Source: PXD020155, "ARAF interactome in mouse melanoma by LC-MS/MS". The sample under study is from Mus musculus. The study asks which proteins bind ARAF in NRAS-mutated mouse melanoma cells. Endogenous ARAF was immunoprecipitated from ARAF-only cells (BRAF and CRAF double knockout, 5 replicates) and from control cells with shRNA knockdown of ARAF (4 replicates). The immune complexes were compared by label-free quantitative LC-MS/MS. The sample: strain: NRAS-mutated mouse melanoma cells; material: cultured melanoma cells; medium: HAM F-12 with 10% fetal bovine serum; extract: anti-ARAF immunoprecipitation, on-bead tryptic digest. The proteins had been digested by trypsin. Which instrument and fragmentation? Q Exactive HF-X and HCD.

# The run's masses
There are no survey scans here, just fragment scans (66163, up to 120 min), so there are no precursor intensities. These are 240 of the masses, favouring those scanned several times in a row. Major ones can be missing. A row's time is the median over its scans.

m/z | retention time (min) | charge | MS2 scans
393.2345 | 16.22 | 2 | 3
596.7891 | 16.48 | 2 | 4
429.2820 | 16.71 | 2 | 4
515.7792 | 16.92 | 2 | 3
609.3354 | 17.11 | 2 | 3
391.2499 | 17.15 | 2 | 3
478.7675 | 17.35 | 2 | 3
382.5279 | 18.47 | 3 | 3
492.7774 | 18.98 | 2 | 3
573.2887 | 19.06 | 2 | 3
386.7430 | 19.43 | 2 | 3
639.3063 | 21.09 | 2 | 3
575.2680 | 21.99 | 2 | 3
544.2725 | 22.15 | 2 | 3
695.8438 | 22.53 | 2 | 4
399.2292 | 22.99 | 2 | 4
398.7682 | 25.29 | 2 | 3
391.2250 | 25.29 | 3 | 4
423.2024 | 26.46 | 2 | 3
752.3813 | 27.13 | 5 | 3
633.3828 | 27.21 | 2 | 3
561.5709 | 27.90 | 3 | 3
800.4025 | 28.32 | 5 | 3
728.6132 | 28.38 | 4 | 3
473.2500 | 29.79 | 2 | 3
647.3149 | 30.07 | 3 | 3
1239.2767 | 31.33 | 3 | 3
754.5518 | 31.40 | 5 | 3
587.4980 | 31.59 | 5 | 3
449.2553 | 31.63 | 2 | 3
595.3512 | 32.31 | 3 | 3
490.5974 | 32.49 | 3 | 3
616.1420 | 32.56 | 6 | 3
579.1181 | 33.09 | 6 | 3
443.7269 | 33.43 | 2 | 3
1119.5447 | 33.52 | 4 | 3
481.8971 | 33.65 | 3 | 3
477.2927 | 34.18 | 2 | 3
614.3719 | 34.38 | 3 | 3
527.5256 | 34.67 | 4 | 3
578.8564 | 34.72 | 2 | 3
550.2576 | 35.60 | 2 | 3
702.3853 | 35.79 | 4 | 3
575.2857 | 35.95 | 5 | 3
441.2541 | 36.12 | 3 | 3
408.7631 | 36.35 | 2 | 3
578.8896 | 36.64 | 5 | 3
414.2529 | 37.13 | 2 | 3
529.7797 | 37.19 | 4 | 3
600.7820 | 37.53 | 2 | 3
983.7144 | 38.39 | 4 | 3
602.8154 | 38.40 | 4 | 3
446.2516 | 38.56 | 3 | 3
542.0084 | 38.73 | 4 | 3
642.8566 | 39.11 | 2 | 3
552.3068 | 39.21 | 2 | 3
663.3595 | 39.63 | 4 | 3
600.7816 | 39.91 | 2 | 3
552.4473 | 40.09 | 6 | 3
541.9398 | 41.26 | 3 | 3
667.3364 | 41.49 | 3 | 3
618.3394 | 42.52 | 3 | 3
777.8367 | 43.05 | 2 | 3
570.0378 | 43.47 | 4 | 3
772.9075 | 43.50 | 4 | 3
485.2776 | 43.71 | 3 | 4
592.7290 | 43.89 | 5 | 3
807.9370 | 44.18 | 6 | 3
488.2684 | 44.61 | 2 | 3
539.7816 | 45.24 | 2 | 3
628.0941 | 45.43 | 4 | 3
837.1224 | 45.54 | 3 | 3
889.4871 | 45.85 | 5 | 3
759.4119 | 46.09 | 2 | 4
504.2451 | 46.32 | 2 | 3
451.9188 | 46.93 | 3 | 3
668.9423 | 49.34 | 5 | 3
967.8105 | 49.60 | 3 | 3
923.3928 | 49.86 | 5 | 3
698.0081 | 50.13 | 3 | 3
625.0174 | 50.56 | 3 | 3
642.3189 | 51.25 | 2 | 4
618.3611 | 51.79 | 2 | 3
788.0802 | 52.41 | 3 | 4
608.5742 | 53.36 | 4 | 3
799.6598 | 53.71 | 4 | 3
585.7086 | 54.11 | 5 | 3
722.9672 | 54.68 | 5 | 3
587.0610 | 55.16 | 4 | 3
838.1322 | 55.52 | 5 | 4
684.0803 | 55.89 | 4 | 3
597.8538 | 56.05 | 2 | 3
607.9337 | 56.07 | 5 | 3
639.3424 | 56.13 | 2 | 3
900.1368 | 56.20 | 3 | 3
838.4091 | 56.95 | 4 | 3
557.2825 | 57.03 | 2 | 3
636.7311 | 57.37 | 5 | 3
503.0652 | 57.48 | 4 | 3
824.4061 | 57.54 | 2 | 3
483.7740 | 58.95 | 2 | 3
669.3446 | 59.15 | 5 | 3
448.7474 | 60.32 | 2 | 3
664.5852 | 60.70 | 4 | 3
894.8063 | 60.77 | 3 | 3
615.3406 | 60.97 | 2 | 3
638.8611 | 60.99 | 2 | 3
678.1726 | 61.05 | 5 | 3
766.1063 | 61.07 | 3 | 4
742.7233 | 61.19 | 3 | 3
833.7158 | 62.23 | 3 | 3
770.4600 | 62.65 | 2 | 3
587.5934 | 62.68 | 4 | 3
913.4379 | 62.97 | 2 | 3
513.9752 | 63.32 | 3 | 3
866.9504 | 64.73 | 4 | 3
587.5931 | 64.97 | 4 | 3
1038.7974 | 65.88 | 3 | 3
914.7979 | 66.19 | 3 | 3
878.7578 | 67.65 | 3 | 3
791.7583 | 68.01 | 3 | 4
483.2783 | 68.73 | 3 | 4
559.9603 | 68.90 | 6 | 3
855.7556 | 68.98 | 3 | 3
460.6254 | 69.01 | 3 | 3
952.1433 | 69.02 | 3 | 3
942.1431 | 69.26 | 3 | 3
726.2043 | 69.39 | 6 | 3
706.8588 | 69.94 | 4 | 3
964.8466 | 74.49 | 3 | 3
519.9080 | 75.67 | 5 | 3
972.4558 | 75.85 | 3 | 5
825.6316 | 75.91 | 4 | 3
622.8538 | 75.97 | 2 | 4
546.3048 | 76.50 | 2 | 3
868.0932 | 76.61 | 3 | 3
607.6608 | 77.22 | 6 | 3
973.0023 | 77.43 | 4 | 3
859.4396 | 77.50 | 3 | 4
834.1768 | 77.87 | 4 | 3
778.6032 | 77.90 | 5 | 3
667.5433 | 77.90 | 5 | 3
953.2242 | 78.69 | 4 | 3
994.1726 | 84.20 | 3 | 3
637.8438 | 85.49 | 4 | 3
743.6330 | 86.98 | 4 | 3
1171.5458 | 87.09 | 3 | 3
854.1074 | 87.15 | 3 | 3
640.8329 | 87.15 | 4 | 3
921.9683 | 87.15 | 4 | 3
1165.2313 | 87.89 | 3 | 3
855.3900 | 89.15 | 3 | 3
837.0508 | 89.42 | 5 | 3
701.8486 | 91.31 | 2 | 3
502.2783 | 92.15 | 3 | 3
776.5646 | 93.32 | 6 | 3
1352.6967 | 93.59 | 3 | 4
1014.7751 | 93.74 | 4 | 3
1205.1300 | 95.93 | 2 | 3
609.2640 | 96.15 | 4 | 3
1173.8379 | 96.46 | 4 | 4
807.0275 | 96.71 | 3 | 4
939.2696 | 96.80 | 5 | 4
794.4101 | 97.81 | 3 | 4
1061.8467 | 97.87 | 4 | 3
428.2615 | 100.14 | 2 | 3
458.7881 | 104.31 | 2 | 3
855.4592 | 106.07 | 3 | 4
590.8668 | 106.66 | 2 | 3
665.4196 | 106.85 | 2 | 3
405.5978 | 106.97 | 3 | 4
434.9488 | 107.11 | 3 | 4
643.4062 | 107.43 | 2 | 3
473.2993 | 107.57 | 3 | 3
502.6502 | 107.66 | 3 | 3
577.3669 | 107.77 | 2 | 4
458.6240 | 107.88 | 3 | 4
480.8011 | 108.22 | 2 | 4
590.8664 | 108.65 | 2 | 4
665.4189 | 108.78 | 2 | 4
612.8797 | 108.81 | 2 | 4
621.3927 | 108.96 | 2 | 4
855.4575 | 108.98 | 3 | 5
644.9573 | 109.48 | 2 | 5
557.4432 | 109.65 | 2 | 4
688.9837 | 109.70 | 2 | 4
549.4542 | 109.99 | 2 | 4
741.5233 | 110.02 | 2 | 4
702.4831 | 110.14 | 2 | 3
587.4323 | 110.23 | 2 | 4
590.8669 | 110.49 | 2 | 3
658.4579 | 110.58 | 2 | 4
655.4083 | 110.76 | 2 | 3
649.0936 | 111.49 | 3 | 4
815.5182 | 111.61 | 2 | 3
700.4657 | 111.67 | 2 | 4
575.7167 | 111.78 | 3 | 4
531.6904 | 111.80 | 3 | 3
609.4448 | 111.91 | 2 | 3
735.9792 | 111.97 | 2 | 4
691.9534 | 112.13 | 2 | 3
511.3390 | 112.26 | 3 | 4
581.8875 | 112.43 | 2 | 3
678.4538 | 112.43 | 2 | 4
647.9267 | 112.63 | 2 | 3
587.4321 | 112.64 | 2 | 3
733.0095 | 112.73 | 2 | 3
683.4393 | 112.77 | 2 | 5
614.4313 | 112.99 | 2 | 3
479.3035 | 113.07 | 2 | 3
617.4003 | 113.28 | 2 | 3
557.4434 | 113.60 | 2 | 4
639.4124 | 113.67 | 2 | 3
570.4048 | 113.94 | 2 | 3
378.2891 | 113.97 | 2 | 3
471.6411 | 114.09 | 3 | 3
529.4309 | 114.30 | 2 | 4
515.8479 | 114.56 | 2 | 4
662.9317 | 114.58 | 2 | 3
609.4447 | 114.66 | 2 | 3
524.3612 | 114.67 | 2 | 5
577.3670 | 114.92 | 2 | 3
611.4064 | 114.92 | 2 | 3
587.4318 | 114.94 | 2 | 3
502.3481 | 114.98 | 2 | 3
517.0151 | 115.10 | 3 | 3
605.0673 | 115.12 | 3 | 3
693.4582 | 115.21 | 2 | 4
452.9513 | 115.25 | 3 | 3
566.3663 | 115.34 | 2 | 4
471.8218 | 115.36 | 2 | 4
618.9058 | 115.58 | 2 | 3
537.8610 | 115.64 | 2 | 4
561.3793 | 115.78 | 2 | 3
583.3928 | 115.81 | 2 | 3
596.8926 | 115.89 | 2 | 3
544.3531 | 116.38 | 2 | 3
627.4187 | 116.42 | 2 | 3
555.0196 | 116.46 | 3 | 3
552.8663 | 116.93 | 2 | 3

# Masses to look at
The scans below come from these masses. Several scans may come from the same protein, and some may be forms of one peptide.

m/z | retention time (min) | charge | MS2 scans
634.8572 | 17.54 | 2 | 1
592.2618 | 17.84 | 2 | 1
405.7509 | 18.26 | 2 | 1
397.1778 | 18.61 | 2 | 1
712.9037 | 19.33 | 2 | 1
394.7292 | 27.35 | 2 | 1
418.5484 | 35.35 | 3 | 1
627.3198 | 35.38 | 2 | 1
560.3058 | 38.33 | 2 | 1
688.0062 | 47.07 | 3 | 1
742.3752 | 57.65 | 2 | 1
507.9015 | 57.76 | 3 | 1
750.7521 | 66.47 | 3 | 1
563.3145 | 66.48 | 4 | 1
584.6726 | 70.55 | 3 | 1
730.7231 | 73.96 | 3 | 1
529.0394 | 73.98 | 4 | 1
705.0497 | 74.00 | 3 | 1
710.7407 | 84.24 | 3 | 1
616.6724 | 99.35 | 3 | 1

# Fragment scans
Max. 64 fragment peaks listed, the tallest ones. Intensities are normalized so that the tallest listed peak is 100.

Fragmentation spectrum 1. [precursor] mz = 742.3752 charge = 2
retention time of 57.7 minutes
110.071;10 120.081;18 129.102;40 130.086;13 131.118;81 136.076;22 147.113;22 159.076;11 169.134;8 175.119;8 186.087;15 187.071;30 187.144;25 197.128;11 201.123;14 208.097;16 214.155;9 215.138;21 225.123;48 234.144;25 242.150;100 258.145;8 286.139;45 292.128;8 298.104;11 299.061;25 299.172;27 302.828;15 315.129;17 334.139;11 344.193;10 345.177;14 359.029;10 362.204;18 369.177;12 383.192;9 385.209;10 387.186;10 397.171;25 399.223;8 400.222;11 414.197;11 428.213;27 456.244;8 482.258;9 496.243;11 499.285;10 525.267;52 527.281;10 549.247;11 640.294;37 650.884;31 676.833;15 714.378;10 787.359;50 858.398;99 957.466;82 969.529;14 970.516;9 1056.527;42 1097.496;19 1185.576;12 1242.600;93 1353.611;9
Best match: LQGEVVAFDYQSK (99%)
Matched peaks:
* 120.08 = imm. F
* 129.10 = y1-H2O
* 130.09 = y1-NH3
* 136.08 = imm. Y
* 147.11 = y1
* 159.08 = int(GE-CO)
* 186.09 = int(QG)
* 187.07 = int(GE)
* 214.16 = a2
* 225.12 = b2-NH3
* 234.14 = y2
* 242.15 = b2
* 286.14 = int(GEV)
* 292.13 = int(YQ)
* 299.17 = b3
* 315.13 = int(QGE)
* 334.14 = int(AFD)
* 344.19 = y3-H2O
* 345.18 = y3-NH3
* 362.20 = y3
* 385.21 = int(GEVV)
* 399.22 = int(EVVA)
* 400.22 = a4
* 414.20 = int(QGEV)
* 428.21 = b4
* 499.29 = a5
* 525.27 = y4
* 527.28 = b5
* 640.29 = y5
* 676.83 = y12-H2O²⁺
* 787.36 = y6
* 858.40 = y7
* 957.47 = y8
* 1056.53 = y9
* 1185.58 = y10
* 1242.60 = y11

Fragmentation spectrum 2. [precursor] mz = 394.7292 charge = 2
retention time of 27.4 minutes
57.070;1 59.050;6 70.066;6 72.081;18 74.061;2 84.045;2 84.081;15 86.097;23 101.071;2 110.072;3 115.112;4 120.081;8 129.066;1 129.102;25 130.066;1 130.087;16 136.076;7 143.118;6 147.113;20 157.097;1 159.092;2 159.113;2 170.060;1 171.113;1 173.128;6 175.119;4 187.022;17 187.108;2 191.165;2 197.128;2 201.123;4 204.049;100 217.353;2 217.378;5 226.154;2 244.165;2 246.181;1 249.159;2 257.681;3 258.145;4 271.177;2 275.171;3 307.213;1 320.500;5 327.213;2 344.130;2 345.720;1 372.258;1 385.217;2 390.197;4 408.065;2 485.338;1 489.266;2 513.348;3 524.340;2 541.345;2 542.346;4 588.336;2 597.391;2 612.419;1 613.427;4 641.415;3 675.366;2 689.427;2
Best match: LSVVDQK (99%)
Matched peaks:
* 72.08 = imm. V
* 84.05 = imm. Q-NH3
* 84.08 = imm. K-NH3
* 86.10 = imm. L/I
* 101.07 = imm. Q
* 129.10 = y1-H2O
* 130.09 = y1-NH3
* 147.11 = y1
* 173.13 = a2
* 201.12 = b2
* 258.15 = y2-NH3
* 275.17 = y2
* 390.20 = y3
* 489.27 = y4
* 588.34 = y5
* 675.37 = y6

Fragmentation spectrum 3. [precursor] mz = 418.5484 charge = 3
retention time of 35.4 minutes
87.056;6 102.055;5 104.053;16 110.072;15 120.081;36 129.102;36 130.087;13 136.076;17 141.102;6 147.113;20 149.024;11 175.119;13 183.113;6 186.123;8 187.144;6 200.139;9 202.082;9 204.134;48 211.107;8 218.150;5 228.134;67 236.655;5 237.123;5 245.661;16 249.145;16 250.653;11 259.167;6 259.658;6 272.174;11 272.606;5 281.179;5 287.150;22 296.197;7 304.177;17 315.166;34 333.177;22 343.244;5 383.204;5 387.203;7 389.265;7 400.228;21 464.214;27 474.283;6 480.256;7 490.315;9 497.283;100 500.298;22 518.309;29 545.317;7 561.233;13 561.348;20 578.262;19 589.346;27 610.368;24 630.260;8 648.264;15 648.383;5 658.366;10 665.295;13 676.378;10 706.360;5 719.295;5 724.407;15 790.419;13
Best match: FRLTASNMEGK (99%)
Matched peaks:
* 87.06 = imm. N
* 102.06 = imm. E
* 104.05 = imm. M
* 120.08 = imm. F
* 129.10 = y1-H2O
* 130.09 = y1-NH3
* 147.11 = y1
* 186.12 = y2-H2O
* 202.08 = int(SN)
* 204.13 = y2
* 250.65 = b4-H2O²⁺
* 259.66 = b4²⁺
* 287.15 = b2-NH3
* 304.18 = b2
* 315.17 = y3-H2O
* 333.18 = y3
* 387.20 = b7-NH3²⁺
* 389.27 = a3
* 464.21 = y4
* 490.32 = a4
* 500.30 = b4-H2O
* 518.31 = b4
* 561.23 = y5-NH3
* 561.35 = a5
* 578.26 = y5
* 589.35 = b5
* 648.26 = y6-NH3
* 648.38 = a6
* 658.37 = b6-H2O
* 665.30 = y6
* 676.38 = b6
* 790.42 = b7
Probably co-isolated: INIPPQR, 2+, precursor 419.25. Ions: y1 175.12, b2 228.13, y3 400.23, y4 497.28, y5 610.37, y6 724.41

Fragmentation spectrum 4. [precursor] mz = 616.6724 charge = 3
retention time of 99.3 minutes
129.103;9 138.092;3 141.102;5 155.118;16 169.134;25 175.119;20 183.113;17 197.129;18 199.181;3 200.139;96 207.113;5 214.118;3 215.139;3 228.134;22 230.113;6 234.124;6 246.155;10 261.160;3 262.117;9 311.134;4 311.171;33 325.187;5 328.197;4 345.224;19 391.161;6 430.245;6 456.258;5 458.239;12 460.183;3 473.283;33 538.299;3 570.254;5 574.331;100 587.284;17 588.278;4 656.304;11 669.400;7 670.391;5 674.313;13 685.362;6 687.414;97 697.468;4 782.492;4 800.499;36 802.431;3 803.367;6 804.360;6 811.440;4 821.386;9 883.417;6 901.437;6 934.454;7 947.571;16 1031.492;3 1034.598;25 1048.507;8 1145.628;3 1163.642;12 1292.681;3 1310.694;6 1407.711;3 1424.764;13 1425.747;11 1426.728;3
Best match: NLPVNFESFLLTQVAR (99%)
Matched peaks:
* 169.13 = int(PV-CO)
* 175.12 = y1
* 197.13 = int(PV)
* 200.14 = a2
* 214.12 = int(VN)
* 215.14 = int(LT)
* 228.13 = b2
* 230.11 = int(TQ)
* 234.12 = int(NF-CO)
* 246.16 = y2
* 261.16 = int(FL)
* 262.12 = int(NF)
* 311.17 = int(PVN)
* 325.19 = b3
* 328.20 = y3-NH3
* 345.22 = y3
* 391.16 = int(NFE)
* 456.26 = y4-NH3
* 458.24 = int(PVNF)
* 473.28 = y4
* 538.30 = b5
* 574.33 = y5
* 587.28 = int(PVNFE)
* 669.40 = y6-H2O
* 670.39 = y6-NH3
* 674.31 = int(PVNFES)
* 685.36 = b6
* 687.41 = y6
* 782.49 = y7-H2O
* 800.50 = y7
* 802.43 = y14-NH3²⁺
* 901.44 = b8
* 947.57 = y8
* 1031.49 = b9-NH3
* 1034.60 = y9
* 1048.51 = b9
* 1145.63 = y10-H2O
* 1163.64 = y10
* 1424.76 = y12

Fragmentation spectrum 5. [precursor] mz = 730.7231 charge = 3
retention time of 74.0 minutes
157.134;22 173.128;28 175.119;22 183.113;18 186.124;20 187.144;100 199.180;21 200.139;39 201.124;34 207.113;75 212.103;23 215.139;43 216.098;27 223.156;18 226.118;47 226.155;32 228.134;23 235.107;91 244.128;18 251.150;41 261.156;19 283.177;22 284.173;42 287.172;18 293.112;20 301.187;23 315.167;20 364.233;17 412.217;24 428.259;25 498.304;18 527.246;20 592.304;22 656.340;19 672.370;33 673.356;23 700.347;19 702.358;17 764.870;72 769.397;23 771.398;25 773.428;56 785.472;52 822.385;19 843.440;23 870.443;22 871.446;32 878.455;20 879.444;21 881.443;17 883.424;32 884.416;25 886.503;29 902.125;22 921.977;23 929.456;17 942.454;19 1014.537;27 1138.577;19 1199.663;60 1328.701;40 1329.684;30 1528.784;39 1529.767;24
Best match: YAISAGVSLEGQQLFQTIHK (90%)
Matched peaks:
* 207.11 = a2
* 216.10 = int(SAG)
* 226.12 = int(GVS-H2O)
* 228.13 = int(AGV)
* 235.11 = b2
* 244.13 = int(GVS)
* 284.17 = y2
* 315.17 = int(SAGV)
* 498.30 = y4
* 656.34 = y11-NH3²⁺
* 773.43 = y6
* 886.50 = y7
* 921.98 = y17²⁺
* 1199.66 = y10
* 1328.70 = y11
* 1528.78 = y13

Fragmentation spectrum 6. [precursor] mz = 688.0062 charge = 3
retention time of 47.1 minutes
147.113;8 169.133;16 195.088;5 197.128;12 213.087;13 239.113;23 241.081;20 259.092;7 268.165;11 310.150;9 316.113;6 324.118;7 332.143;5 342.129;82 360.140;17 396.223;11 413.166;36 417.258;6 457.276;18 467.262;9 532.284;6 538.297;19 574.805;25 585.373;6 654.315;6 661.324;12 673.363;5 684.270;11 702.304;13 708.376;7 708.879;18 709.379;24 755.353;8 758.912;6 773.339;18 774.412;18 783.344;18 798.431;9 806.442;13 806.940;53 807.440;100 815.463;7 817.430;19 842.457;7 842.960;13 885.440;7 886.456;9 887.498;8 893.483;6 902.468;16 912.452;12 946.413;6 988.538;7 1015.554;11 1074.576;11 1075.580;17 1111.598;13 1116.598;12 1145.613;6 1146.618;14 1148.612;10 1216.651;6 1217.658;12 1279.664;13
Best match: THAAGDMVYTLQLEDRNK (99%)
Matched peaks:
* 147.11 = y1
* 239.11 = b2
* 310.15 = b3
* 417.26 = y3
* 532.28 = y4
* 661.32 = y5
* 684.27 = b7
* 755.35 = a8
* 774.41 = y6
* 783.34 = b8
* 885.44 = y7-NH3
* 902.47 = y7
* 912.45 = y16²⁺
* 946.41 = b9
* 1015.55 = y8
* 1116.60 = y9
* 1279.66 = y10

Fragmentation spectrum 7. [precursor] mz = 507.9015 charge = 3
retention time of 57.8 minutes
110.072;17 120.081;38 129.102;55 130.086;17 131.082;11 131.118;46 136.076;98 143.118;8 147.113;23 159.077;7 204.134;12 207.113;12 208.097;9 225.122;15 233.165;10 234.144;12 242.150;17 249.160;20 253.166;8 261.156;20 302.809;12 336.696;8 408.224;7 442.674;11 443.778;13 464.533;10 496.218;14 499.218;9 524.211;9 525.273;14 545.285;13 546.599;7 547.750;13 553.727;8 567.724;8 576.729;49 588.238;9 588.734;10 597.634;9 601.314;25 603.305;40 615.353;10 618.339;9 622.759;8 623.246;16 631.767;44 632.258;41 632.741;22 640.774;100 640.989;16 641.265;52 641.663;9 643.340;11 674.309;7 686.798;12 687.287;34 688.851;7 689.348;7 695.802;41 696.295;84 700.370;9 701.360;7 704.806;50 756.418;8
Against scan 1, the neutral mass is about 37.95 Da heavier. The peaks in common include that scan's b2, y1, y2 and y4.
Best match: LQGEVVAFDYQSK and a calcium ion in place of two protons (+37.947 Da), position not fixed by the fragments (90%)
Matched peaks:
* 120.08 = imm. F
* 129.10 = y1-H2O
* 130.09 = y1-NH3
* 136.08 = imm. Y
* 147.11 = y1
* 225.12 = b2-NH3
* 234.14 = y2
* 242.15 = b2
* 525.27 = y4
* 547.75 = y9²⁺
* 631.77 = y11-H2O²⁺
* 632.26 = y11-NH3²⁺
* 640.77 = y11²⁺
* 695.80 = y12-H2O²⁺
* 696.30 = y12-NH3²⁺
* 704.81 = y12²⁺

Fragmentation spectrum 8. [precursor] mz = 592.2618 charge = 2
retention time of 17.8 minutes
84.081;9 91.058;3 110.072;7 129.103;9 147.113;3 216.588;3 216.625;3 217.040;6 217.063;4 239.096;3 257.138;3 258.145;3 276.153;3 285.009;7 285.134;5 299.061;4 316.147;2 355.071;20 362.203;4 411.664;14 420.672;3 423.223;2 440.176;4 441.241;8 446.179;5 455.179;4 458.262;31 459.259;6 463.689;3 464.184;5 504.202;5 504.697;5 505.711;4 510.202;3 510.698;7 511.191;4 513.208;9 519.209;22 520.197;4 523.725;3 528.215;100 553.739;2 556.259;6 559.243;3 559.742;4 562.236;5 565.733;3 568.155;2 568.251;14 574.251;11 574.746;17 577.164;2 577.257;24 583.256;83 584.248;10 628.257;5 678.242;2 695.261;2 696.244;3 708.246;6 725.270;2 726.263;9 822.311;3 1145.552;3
Best match: HFRDVESQK and a calcium ion in place of two protons (+37.947 Da), position not fixed by the fragments (90%)
Matched peaks:
* 84.08 = imm. K-NH3
* 110.07 = imm. H
* 129.10 = y1-H2O
* 147.11 = y1
* 257.14 = a2
* 258.15 = y2-NH3
* 285.13 = b2
* 362.20 = y3
* 411.66 = b6²⁺
* 423.22 = b3-H2O
* 441.24 = b3
* 446.18 = b7-H2O²⁺
* 455.18 = b7²⁺
* 510.20 = b8-H2O²⁺
* 510.70 = b8-NH3²⁺
* 511.19 = y4-H2O
* 519.21 = b8²⁺
* 523.73 = y8²⁺
* 556.26 = b4
* 583.26 = p-H2O²⁺
* 628.26 = y5
* 725.27 = y6-H2O
* 726.26 = y6-NH3
* 822.31 = b6

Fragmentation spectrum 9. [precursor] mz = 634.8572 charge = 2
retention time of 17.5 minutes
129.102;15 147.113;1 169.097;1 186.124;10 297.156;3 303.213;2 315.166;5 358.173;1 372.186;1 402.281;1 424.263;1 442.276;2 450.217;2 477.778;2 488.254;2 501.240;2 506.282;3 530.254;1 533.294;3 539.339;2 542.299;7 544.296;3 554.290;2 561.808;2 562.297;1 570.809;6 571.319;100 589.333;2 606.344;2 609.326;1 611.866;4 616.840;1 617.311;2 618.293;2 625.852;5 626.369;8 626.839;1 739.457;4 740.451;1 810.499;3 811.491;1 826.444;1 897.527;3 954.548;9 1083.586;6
Best match: GKEGSALSHVRK (99%)
Matched peaks:
* 129.10 = y1-H2O
* 147.11 = y1
* 169.10 = b2-NH3
* 186.12 = b2
* 297.16 = b3-H2O
* 303.21 = y2
* 315.17 = b3
* 372.19 = b4
* 402.28 = y3
* 477.78 = y9²⁺
* 530.25 = b6
* 533.29 = y10-H2O²⁺
* 539.34 = y4
* 542.30 = y10²⁺
* 561.81 = b11²⁺
* 606.34 = y11²⁺
* 625.85 = p-H2O²⁺
* 626.37 = y5
* 739.46 = y6
* 810.50 = y7
* 897.53 = y8
* 954.55 = y9
* 1083.59 = y10

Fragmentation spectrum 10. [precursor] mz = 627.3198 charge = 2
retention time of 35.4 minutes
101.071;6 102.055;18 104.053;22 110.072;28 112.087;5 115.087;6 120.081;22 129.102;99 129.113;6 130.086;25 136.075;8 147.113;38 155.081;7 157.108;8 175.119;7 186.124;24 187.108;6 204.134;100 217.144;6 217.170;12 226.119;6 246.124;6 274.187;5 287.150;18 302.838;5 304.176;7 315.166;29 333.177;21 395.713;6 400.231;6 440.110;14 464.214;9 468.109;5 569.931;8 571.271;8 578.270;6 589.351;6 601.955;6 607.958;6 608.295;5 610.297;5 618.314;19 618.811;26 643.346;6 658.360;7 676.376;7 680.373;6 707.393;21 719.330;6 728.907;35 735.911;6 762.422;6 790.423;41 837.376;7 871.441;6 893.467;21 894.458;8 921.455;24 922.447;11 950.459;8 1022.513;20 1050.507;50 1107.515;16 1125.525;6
The same neutral mass as scan 3, at another charge and at about the same time. Recurring here: scan 3's b2, b5, b6, b7, y1, y2, y3 and y4.
Best match: FRLTASNMEGK (99%)
Matched peaks:
* 102.06 = imm. E
* 104.05 = imm. M
* 112.09 = imm. R-NH3
* 120.08 = imm. F
* 129.10 = y1-H2O
* 129.11 = imm. R
* 130.09 = y1-NH3
* 147.11 = y1
* 186.12 = y2-H2O
* 187.11 = y2-NH3
* 204.13 = y2
* 287.15 = b2-NH3
* 304.18 = b2
* 315.17 = y3-H2O
* 333.18 = y3
* 395.71 = b7²⁺
* 400.23 = b3-NH3
* 464.21 = y4
* 589.35 = b5
* 618.31 = p-H2O²⁺
* 618.81 = p-NH3²⁺
* 658.36 = b6-H2O
* 676.38 = b6
* 762.42 = a7
* 790.42 = b7
* 837.38 = y8
* 893.47 = a8
* 921.46 = b8
* 950.46 = y9
* 1022.51 = a9
* 1050.51 = b9
* 1107.52 = b10

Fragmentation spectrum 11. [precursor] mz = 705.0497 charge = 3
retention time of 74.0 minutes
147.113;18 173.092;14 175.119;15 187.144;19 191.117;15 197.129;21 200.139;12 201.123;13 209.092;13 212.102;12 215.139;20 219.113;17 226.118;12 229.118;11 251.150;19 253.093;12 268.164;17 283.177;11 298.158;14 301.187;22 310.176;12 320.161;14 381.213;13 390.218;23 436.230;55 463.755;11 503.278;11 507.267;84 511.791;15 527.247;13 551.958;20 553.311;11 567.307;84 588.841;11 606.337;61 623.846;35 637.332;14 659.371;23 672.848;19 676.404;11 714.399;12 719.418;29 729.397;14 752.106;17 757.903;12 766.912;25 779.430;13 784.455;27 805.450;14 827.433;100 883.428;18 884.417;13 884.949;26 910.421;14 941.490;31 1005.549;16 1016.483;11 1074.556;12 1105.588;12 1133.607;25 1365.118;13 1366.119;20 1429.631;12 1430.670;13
Best match: RFPHGIAFLADYAHSLGLK (90%)
Matched peaks:
* 147.11 = y1
* 298.16 = b5²⁺
* 381.21 = b7-H2O²⁺
* 390.22 = b7²⁺
* 463.76 = b8²⁺
* 779.43 = b7
* 1074.56 = y10

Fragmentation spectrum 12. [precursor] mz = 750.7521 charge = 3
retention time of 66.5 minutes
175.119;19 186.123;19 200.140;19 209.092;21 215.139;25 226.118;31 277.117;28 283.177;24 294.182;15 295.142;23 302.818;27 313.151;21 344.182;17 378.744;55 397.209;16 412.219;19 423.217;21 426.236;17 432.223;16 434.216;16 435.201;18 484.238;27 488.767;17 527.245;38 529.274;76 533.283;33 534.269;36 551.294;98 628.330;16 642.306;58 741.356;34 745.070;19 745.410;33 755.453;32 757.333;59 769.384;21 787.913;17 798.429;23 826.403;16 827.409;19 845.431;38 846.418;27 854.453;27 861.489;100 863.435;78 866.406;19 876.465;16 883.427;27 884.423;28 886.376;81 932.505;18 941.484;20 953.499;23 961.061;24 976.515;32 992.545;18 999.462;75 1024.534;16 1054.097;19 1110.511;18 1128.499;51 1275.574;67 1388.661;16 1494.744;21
Best match: GLRSDPDLVAQNIDVVLNRR (90%)
Matched peaks:
* 175.12 = y1
* 378.74 = y6²⁺
* 529.27 = b5
* 741.36 = b7
* 745.07 = p-NH3³⁺
* 745.41 = p-NH3³⁺ 13C
* 755.45 = y13²⁺
* 854.45 = b8
* 861.49 = y15²⁺
* 953.50 = b9
* 1024.53 = b10
* 1494.74 = b14

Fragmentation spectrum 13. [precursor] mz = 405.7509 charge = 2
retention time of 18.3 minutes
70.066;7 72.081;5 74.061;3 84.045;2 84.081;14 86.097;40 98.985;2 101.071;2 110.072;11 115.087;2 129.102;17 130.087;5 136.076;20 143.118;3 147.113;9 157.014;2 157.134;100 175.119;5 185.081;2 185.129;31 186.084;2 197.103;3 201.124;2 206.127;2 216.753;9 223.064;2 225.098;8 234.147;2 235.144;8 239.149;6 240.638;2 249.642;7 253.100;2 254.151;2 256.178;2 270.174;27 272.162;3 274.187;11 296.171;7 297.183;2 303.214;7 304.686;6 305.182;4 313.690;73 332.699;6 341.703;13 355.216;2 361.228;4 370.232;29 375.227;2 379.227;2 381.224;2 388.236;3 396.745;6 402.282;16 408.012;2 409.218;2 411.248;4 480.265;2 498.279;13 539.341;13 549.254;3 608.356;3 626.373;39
Compared with scan 9, the neutral mass is about 458.21 Da lighter. Recurring here: that scan's y1, y2, y3, y4 and y5. Shifted by that mass, divided by the ion's charge: that scan's b11²⁺ to 332.70 (b6²⁺ here).
Best match: ALSHVRK (99%)
Matched peaks:
* 72.08 = imm. V
* 84.08 = imm. K-NH3
* 86.10 = imm. L/I
* 110.07 = imm. H
* 129.10 = y1-H2O
* 130.09 = y1-NH3
* 147.11 = y1
* 157.13 = a2
* 185.13 = b2
* 197.10 = int(SH-CO)
* 201.12 = int(LS)
* 225.10 = int(SH)
* 254.15 = b3-H2O
* 256.18 = int(VR)
* 270.17 = y4²⁺
* 272.16 = b3
* 303.21 = y2
* 304.69 = y5-H2O²⁺
* 313.69 = y5²⁺
* 332.70 = b6²⁺
* 361.23 = y6-H2O²⁺
* 370.23 = y6²⁺
* 381.22 = a4
* 396.75 = p-H2O²⁺
* 402.28 = y3
* 409.22 = b4
* 480.27 = int(SHVR)
* 539.34 = y4
* 626.37 = y5

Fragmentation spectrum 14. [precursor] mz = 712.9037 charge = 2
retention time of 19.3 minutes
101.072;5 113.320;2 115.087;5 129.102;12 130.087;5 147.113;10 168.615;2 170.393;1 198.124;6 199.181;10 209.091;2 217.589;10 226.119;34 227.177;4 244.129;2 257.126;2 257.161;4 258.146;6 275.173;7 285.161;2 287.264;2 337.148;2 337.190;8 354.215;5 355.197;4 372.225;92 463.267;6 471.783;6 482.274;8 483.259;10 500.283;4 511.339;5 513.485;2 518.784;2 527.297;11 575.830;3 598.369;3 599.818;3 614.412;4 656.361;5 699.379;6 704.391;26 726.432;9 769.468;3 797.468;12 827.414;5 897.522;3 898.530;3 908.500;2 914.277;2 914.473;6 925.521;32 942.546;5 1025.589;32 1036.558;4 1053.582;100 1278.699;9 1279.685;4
Best match: ILQRSQAQQPQK (99%)
Matched peaks:
* 101.07 = imm. Q
* 129.10 = y1-H2O
* 130.09 = y1-NH3
* 147.11 = y1
* 198.12 = int(QP-CO)
* 199.18 = a2
* 226.12 = int(QP)
* 227.18 = b2
* 257.13 = int(QQ)
* 257.16 = y2-H2O
* 258.15 = y2-NH3
* 275.17 = y2
* 354.22 = y3-H2O
* 355.20 = y3-NH3
* 372.23 = y3
* 463.27 = b8²⁺
* 482.27 = y4-H2O
* 483.26 = y4-NH3
* 500.28 = y4
* 511.34 = b4
* 518.78 = b9-NH3²⁺
* 527.30 = b9²⁺
* 575.83 = b10²⁺
* 598.37 = b5
* 599.82 = y10²⁺
* 656.36 = y11²⁺
* 699.38 = y6
* 704.39 = p-NH3²⁺
* 726.43 = b6
* 769.47 = a7
* 797.47 = b7
* 908.50 = b8-NH3
* 914.47 = y8
* 925.52 = b8
* 1025.59 = a9
* 1036.56 = b9-NH3
* 1053.58 = b9
* 1278.70 = b11

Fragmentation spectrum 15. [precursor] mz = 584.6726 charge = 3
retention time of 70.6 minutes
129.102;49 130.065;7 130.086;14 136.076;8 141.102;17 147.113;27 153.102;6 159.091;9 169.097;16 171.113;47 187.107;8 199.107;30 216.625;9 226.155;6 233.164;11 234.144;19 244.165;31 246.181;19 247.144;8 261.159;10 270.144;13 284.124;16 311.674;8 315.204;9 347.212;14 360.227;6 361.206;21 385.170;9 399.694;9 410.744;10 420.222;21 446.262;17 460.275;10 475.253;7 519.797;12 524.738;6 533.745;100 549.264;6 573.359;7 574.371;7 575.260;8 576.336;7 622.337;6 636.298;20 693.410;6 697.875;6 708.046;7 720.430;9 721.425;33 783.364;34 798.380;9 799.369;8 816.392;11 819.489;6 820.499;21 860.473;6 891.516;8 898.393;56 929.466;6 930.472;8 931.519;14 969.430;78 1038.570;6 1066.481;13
Best match: HTRLNVVAFLNELPK with an M+1 precursor (99%)
Matched peaks:
* 129.10 = y1-H2O
* 130.09 = y1-NH3
* 147.11 = y1
* 226.16 = y2-H2O
* 244.17 = y2
* 311.67 = b5²⁺
* 361.21 = b6²⁺
* 410.74 = b7²⁺
* 446.26 = b8²⁺
* 519.80 = b9²⁺
* 576.34 = b10²⁺
* 622.34 = b5
* 693.41 = a6
* 697.88 = b12²⁺
* 721.43 = b6
* 860.47 = y7
* 891.52 = b8
* 931.52 = y8
* 1038.57 = b9

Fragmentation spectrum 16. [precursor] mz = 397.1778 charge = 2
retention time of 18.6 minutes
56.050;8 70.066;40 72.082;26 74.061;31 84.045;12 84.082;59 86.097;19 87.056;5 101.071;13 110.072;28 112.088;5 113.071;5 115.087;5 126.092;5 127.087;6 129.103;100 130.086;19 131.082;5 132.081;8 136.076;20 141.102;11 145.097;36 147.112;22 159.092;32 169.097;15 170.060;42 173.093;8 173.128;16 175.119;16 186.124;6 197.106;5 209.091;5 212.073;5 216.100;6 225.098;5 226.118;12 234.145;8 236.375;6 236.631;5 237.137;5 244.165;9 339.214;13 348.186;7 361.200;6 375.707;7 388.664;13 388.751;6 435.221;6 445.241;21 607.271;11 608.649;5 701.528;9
Best match: WGDSNSK (90%)
Matched peaks:
* 84.08 = imm. K-NH3
* 87.06 = imm. N
* 129.10 = y1-H2O
* 130.09 = y1-NH3
* 147.11 = y1
* 159.09 = imm. W
* 234.15 = y2
* 348.19 = y3
* 388.66 = p-NH3²⁺
* 435.22 = y4
* 607.27 = y6

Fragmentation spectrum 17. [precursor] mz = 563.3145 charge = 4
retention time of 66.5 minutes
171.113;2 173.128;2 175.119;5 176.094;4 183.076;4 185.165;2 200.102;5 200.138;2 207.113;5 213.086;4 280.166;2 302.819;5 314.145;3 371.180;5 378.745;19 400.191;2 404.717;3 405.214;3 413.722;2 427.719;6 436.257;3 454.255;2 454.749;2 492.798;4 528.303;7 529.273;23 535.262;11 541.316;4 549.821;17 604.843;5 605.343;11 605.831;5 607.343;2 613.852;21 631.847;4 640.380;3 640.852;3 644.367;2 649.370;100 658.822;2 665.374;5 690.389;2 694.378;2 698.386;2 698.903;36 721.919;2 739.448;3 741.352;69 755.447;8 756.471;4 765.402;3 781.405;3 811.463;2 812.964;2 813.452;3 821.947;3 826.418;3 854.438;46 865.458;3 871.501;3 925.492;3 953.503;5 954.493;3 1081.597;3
Same neutral mass as scan 12, in a different charge state and at about the same time. Recurring here: scan 12's b5, b7, b8, b9, y1, y6²⁺ and y13²⁺.
Best match: GLRSDPDLVAQNIDVVLNRR (99%)
Matched peaks:
* 171.11 = b2
* 175.12 = y1
* 200.10 = int(AQ)
* 213.09 = int(DP)
* 314.15 = int(AQN)
* 371.18 = b7²⁺
* 378.75 = y6²⁺
* 427.72 = b8²⁺
* 436.26 = y7²⁺
* 492.80 = y8²⁺
* 529.27 = b5
* 541.32 = y4-NH3
* 549.82 = y9²⁺
* 604.84 = y10-H2O²⁺
* 605.34 = y10-NH3²⁺
* 613.85 = y10²⁺
* 640.38 = y5-NH3
* 640.85 = y11-NH3²⁺
* 649.37 = y11²⁺
* 690.39 = y12-NH3²⁺
* 698.90 = y12²⁺
* 739.45 = y6-NH3
* 741.35 = b7
* 755.45 = y13²⁺
* 812.96 = y14²⁺
* 854.44 = b8
* 871.50 = y7
* 953.50 = b9

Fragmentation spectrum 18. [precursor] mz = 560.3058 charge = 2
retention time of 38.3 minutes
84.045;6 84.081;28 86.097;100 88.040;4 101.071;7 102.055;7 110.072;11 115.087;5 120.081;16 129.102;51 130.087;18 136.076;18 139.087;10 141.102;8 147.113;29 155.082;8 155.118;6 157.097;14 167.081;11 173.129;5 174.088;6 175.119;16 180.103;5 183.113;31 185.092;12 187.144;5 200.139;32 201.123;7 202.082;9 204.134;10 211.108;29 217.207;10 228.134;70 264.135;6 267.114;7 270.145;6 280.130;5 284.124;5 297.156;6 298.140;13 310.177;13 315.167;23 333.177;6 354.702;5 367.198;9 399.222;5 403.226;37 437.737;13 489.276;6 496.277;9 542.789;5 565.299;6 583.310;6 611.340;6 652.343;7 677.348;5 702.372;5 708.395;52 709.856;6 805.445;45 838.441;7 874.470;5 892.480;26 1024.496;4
Best match: LNSPPSTIYK (99%)
Matched peaks:
* 84.08 = imm. K-NH3
* 86.10 = imm. L/I
* 129.10 = y1-H2O
* 130.09 = y1-NH3
* 136.08 = imm. Y
* 147.11 = y1
* 157.10 = int(SP-CO)
* 167.08 = int(SP-H2O)
* 174.09 = int(NS-CO)
* 185.09 = int(SP)
* 200.14 = a2
* 202.08 = int(NS)
* 211.11 = b2-NH3
* 228.13 = b2
* 297.16 = b3-H2O
* 298.14 = b3-NH3
* 310.18 = y2
* 315.17 = b3
* 354.70 = y6²⁺
* 399.22 = int(PSTI)
* 403.23 = y7²⁺
* 437.74 = y8-H2O²⁺
* 496.28 = int(PPSTI)
* 611.34 = y5
* 708.40 = y6
* 805.45 = y7
* 874.47 = y8-H2O
* 892.48 = y8

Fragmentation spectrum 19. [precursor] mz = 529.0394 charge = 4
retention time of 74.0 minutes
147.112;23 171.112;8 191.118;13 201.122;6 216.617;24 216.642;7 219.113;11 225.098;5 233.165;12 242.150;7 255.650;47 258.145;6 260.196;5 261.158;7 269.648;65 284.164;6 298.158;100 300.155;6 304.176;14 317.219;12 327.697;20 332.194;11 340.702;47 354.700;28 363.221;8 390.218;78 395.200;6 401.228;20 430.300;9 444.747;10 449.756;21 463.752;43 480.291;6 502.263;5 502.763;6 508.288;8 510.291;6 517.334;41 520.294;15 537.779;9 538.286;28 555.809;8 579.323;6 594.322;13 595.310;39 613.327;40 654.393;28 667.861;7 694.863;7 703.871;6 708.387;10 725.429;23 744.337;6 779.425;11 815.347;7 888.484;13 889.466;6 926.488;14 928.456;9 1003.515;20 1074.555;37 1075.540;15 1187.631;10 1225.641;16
The same neutral mass as scan 11, at another charge and at about the same time. The peaks in common include that scan's b5²⁺, b7, b7²⁺, b8²⁺, y1 and y10.
Best match: RFPHGIAFLADYAHSLGLK (99%)
Matched peaks:
* 147.11 = y1
* 171.11 = int(GI)
* 191.12 = int(AF-CO)
* 201.12 = b3²⁺
* 219.11 = int(AF)
* 225.10 = int(HS)
* 233.17 = int(FL-CO)
* 242.15 = int(GIA)
* 258.15 = int(SLG)
* 260.20 = y2
* 261.16 = int(FL)
* 269.65 = b4²⁺
* 298.16 = b5²⁺
* 300.16 = int(LAD)
* 304.18 = b2
* 317.22 = y3
* 327.70 = y6²⁺
* 332.19 = int(IAF)
* 354.70 = b6²⁺
* 363.22 = y7²⁺
* 390.22 = b7²⁺
* 395.20 = int(HSLG)
* 401.23 = b3
* 430.30 = y4
* 444.75 = y8²⁺
* 463.75 = b8²⁺
* 502.26 = y9²⁺
* 502.76 = y9²⁺ 13C
* 510.29 = a4
* 517.33 = y5
* 520.29 = b9²⁺
* 537.78 = y10²⁺
* 538.29 = b4
* 555.81 = b10²⁺
* 594.32 = y11²⁺
* 595.31 = b5
* 613.33 = b11²⁺
* 654.39 = y6
* 667.86 = y12²⁺
* 694.86 = b12²⁺
* 708.39 = b6
* 725.43 = y7
* 779.43 = b7
* 888.48 = y8
* 926.49 = b8
* 1003.52 = y9
* 1074.56 = y10
* 1187.63 = y11
* 1225.64 = b11

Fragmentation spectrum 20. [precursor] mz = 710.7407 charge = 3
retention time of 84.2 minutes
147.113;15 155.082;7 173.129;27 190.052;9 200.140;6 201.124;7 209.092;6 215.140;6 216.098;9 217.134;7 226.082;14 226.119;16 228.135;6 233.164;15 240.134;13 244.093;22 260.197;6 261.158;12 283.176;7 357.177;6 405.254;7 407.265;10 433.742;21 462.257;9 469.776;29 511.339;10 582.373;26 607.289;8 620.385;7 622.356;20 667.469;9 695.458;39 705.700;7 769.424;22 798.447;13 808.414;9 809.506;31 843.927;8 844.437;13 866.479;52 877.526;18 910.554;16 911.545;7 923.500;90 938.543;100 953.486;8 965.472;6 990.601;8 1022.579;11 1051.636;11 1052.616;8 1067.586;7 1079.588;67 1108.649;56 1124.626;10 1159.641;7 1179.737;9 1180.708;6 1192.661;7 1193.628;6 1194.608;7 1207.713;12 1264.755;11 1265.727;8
Best match: IRIQAINEIGVGPFSQFIK (99%)
Matched peaks:
* 147.11 = y1
* 155.08 = int(GP)
* 200.14 = int(IN-CO)
* 216.10 = int(SQ)
* 226.08 = int(NE-H2O)
* 228.14 = int(IN)
* 233.16 = int(FI-CO)
* 244.09 = int(NE)
* 260.20 = y2
* 261.16 = int(FI)
* 283.18 = b5-NH3²⁺
* 357.18 = int(INE)
* 405.25 = b7²⁺
* 407.27 = y3
* 433.74 = y7²⁺
* 462.26 = y8²⁺
* 469.78 = b8²⁺
* 511.34 = b4
* 582.37 = b5
* 607.29 = int(PFSQF)
* 622.36 = y5
* 695.46 = b6
* 769.42 = y6
* 798.45 = b15²⁺
* 809.51 = b7
* 866.48 = y7
* 910.55 = a8
* 923.50 = y8
* 938.54 = b8
* 1051.64 = b9
* 1079.59 = y10
* 1108.65 = b10
* 1207.71 = b11

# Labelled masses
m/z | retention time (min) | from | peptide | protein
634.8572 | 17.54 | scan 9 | GKEGSALSHVRK | Lsm12
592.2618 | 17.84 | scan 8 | HFRDVESQK + a calcium ion in place of two protons (+37.947 Da) (site open) | Lsm12
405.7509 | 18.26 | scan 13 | ALSHVRK | Lsm12
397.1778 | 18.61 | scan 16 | WGDSNSK | Fndc3b
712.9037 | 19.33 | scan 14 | ILQRSQAQQPQK | Lsm12
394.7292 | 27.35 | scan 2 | LSVVDQK | Utp3
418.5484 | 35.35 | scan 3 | FRLTASNMEGK | Fndc3b
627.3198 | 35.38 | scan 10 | FRLTASNMEGK | Fndc3b
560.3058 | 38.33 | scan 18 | LNSPPSTIYK | Fndc3b
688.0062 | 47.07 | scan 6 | THAAGDMVYTLQLEDRNK | Fndc3b
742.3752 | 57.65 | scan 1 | LQGEVVAFDYQSK | Lsm12
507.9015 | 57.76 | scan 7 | LQGEVVAFDYQSK with a calcium ion in place of two protons (+37.947 Da) (unlocalised) | Lsm12
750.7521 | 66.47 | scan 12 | GLRSDPDLVAQNIDVVLNRR | Nxf1
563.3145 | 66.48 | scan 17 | GLRSDPDLVAQNIDVVLNRR | Nxf1
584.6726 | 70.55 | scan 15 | HTRLNVVAFLNELPK with an M+1 precursor | Nxf1
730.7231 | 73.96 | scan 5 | YAISAGVSLEGQQLFQTIHK | Lsm12
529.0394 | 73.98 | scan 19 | RFPHGIAFLADYAHSLGLK | Naga
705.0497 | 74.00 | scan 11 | RFPHGIAFLADYAHSLGLK | Naga
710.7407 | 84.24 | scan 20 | IRIQAINEIGVGPFSQFIK | Fndc3b
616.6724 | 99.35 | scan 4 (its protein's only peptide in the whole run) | NLPVNFESFLLTQVAR | Stau1 (rests on one peptide)

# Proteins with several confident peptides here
- Scans 1, 5, 7, 8, 9, 13 and 14: 6 peptides of Protein LSM12 (Lsm12, Q9D0R8). These scans cover residues 25-37, 103-122, 153-164 and 169-189 of its 195 residues.
- Scans 3, 6, 10, 16, 18 and 20: 5 peptides of Fibronectin type III domain-containing protein 3B (Fndc3b, Q6NWW9). These scans cover residues 206-215, 549-559, 936-954 and 981-1005 of its 1207 residues.
- Scans 12, 15 and 17: 2 peptides of Nuclear RNA export factor 1 (Nxf1, Q99JX7). These scans cover residues 230-249 and 456-470 of its 618 residues.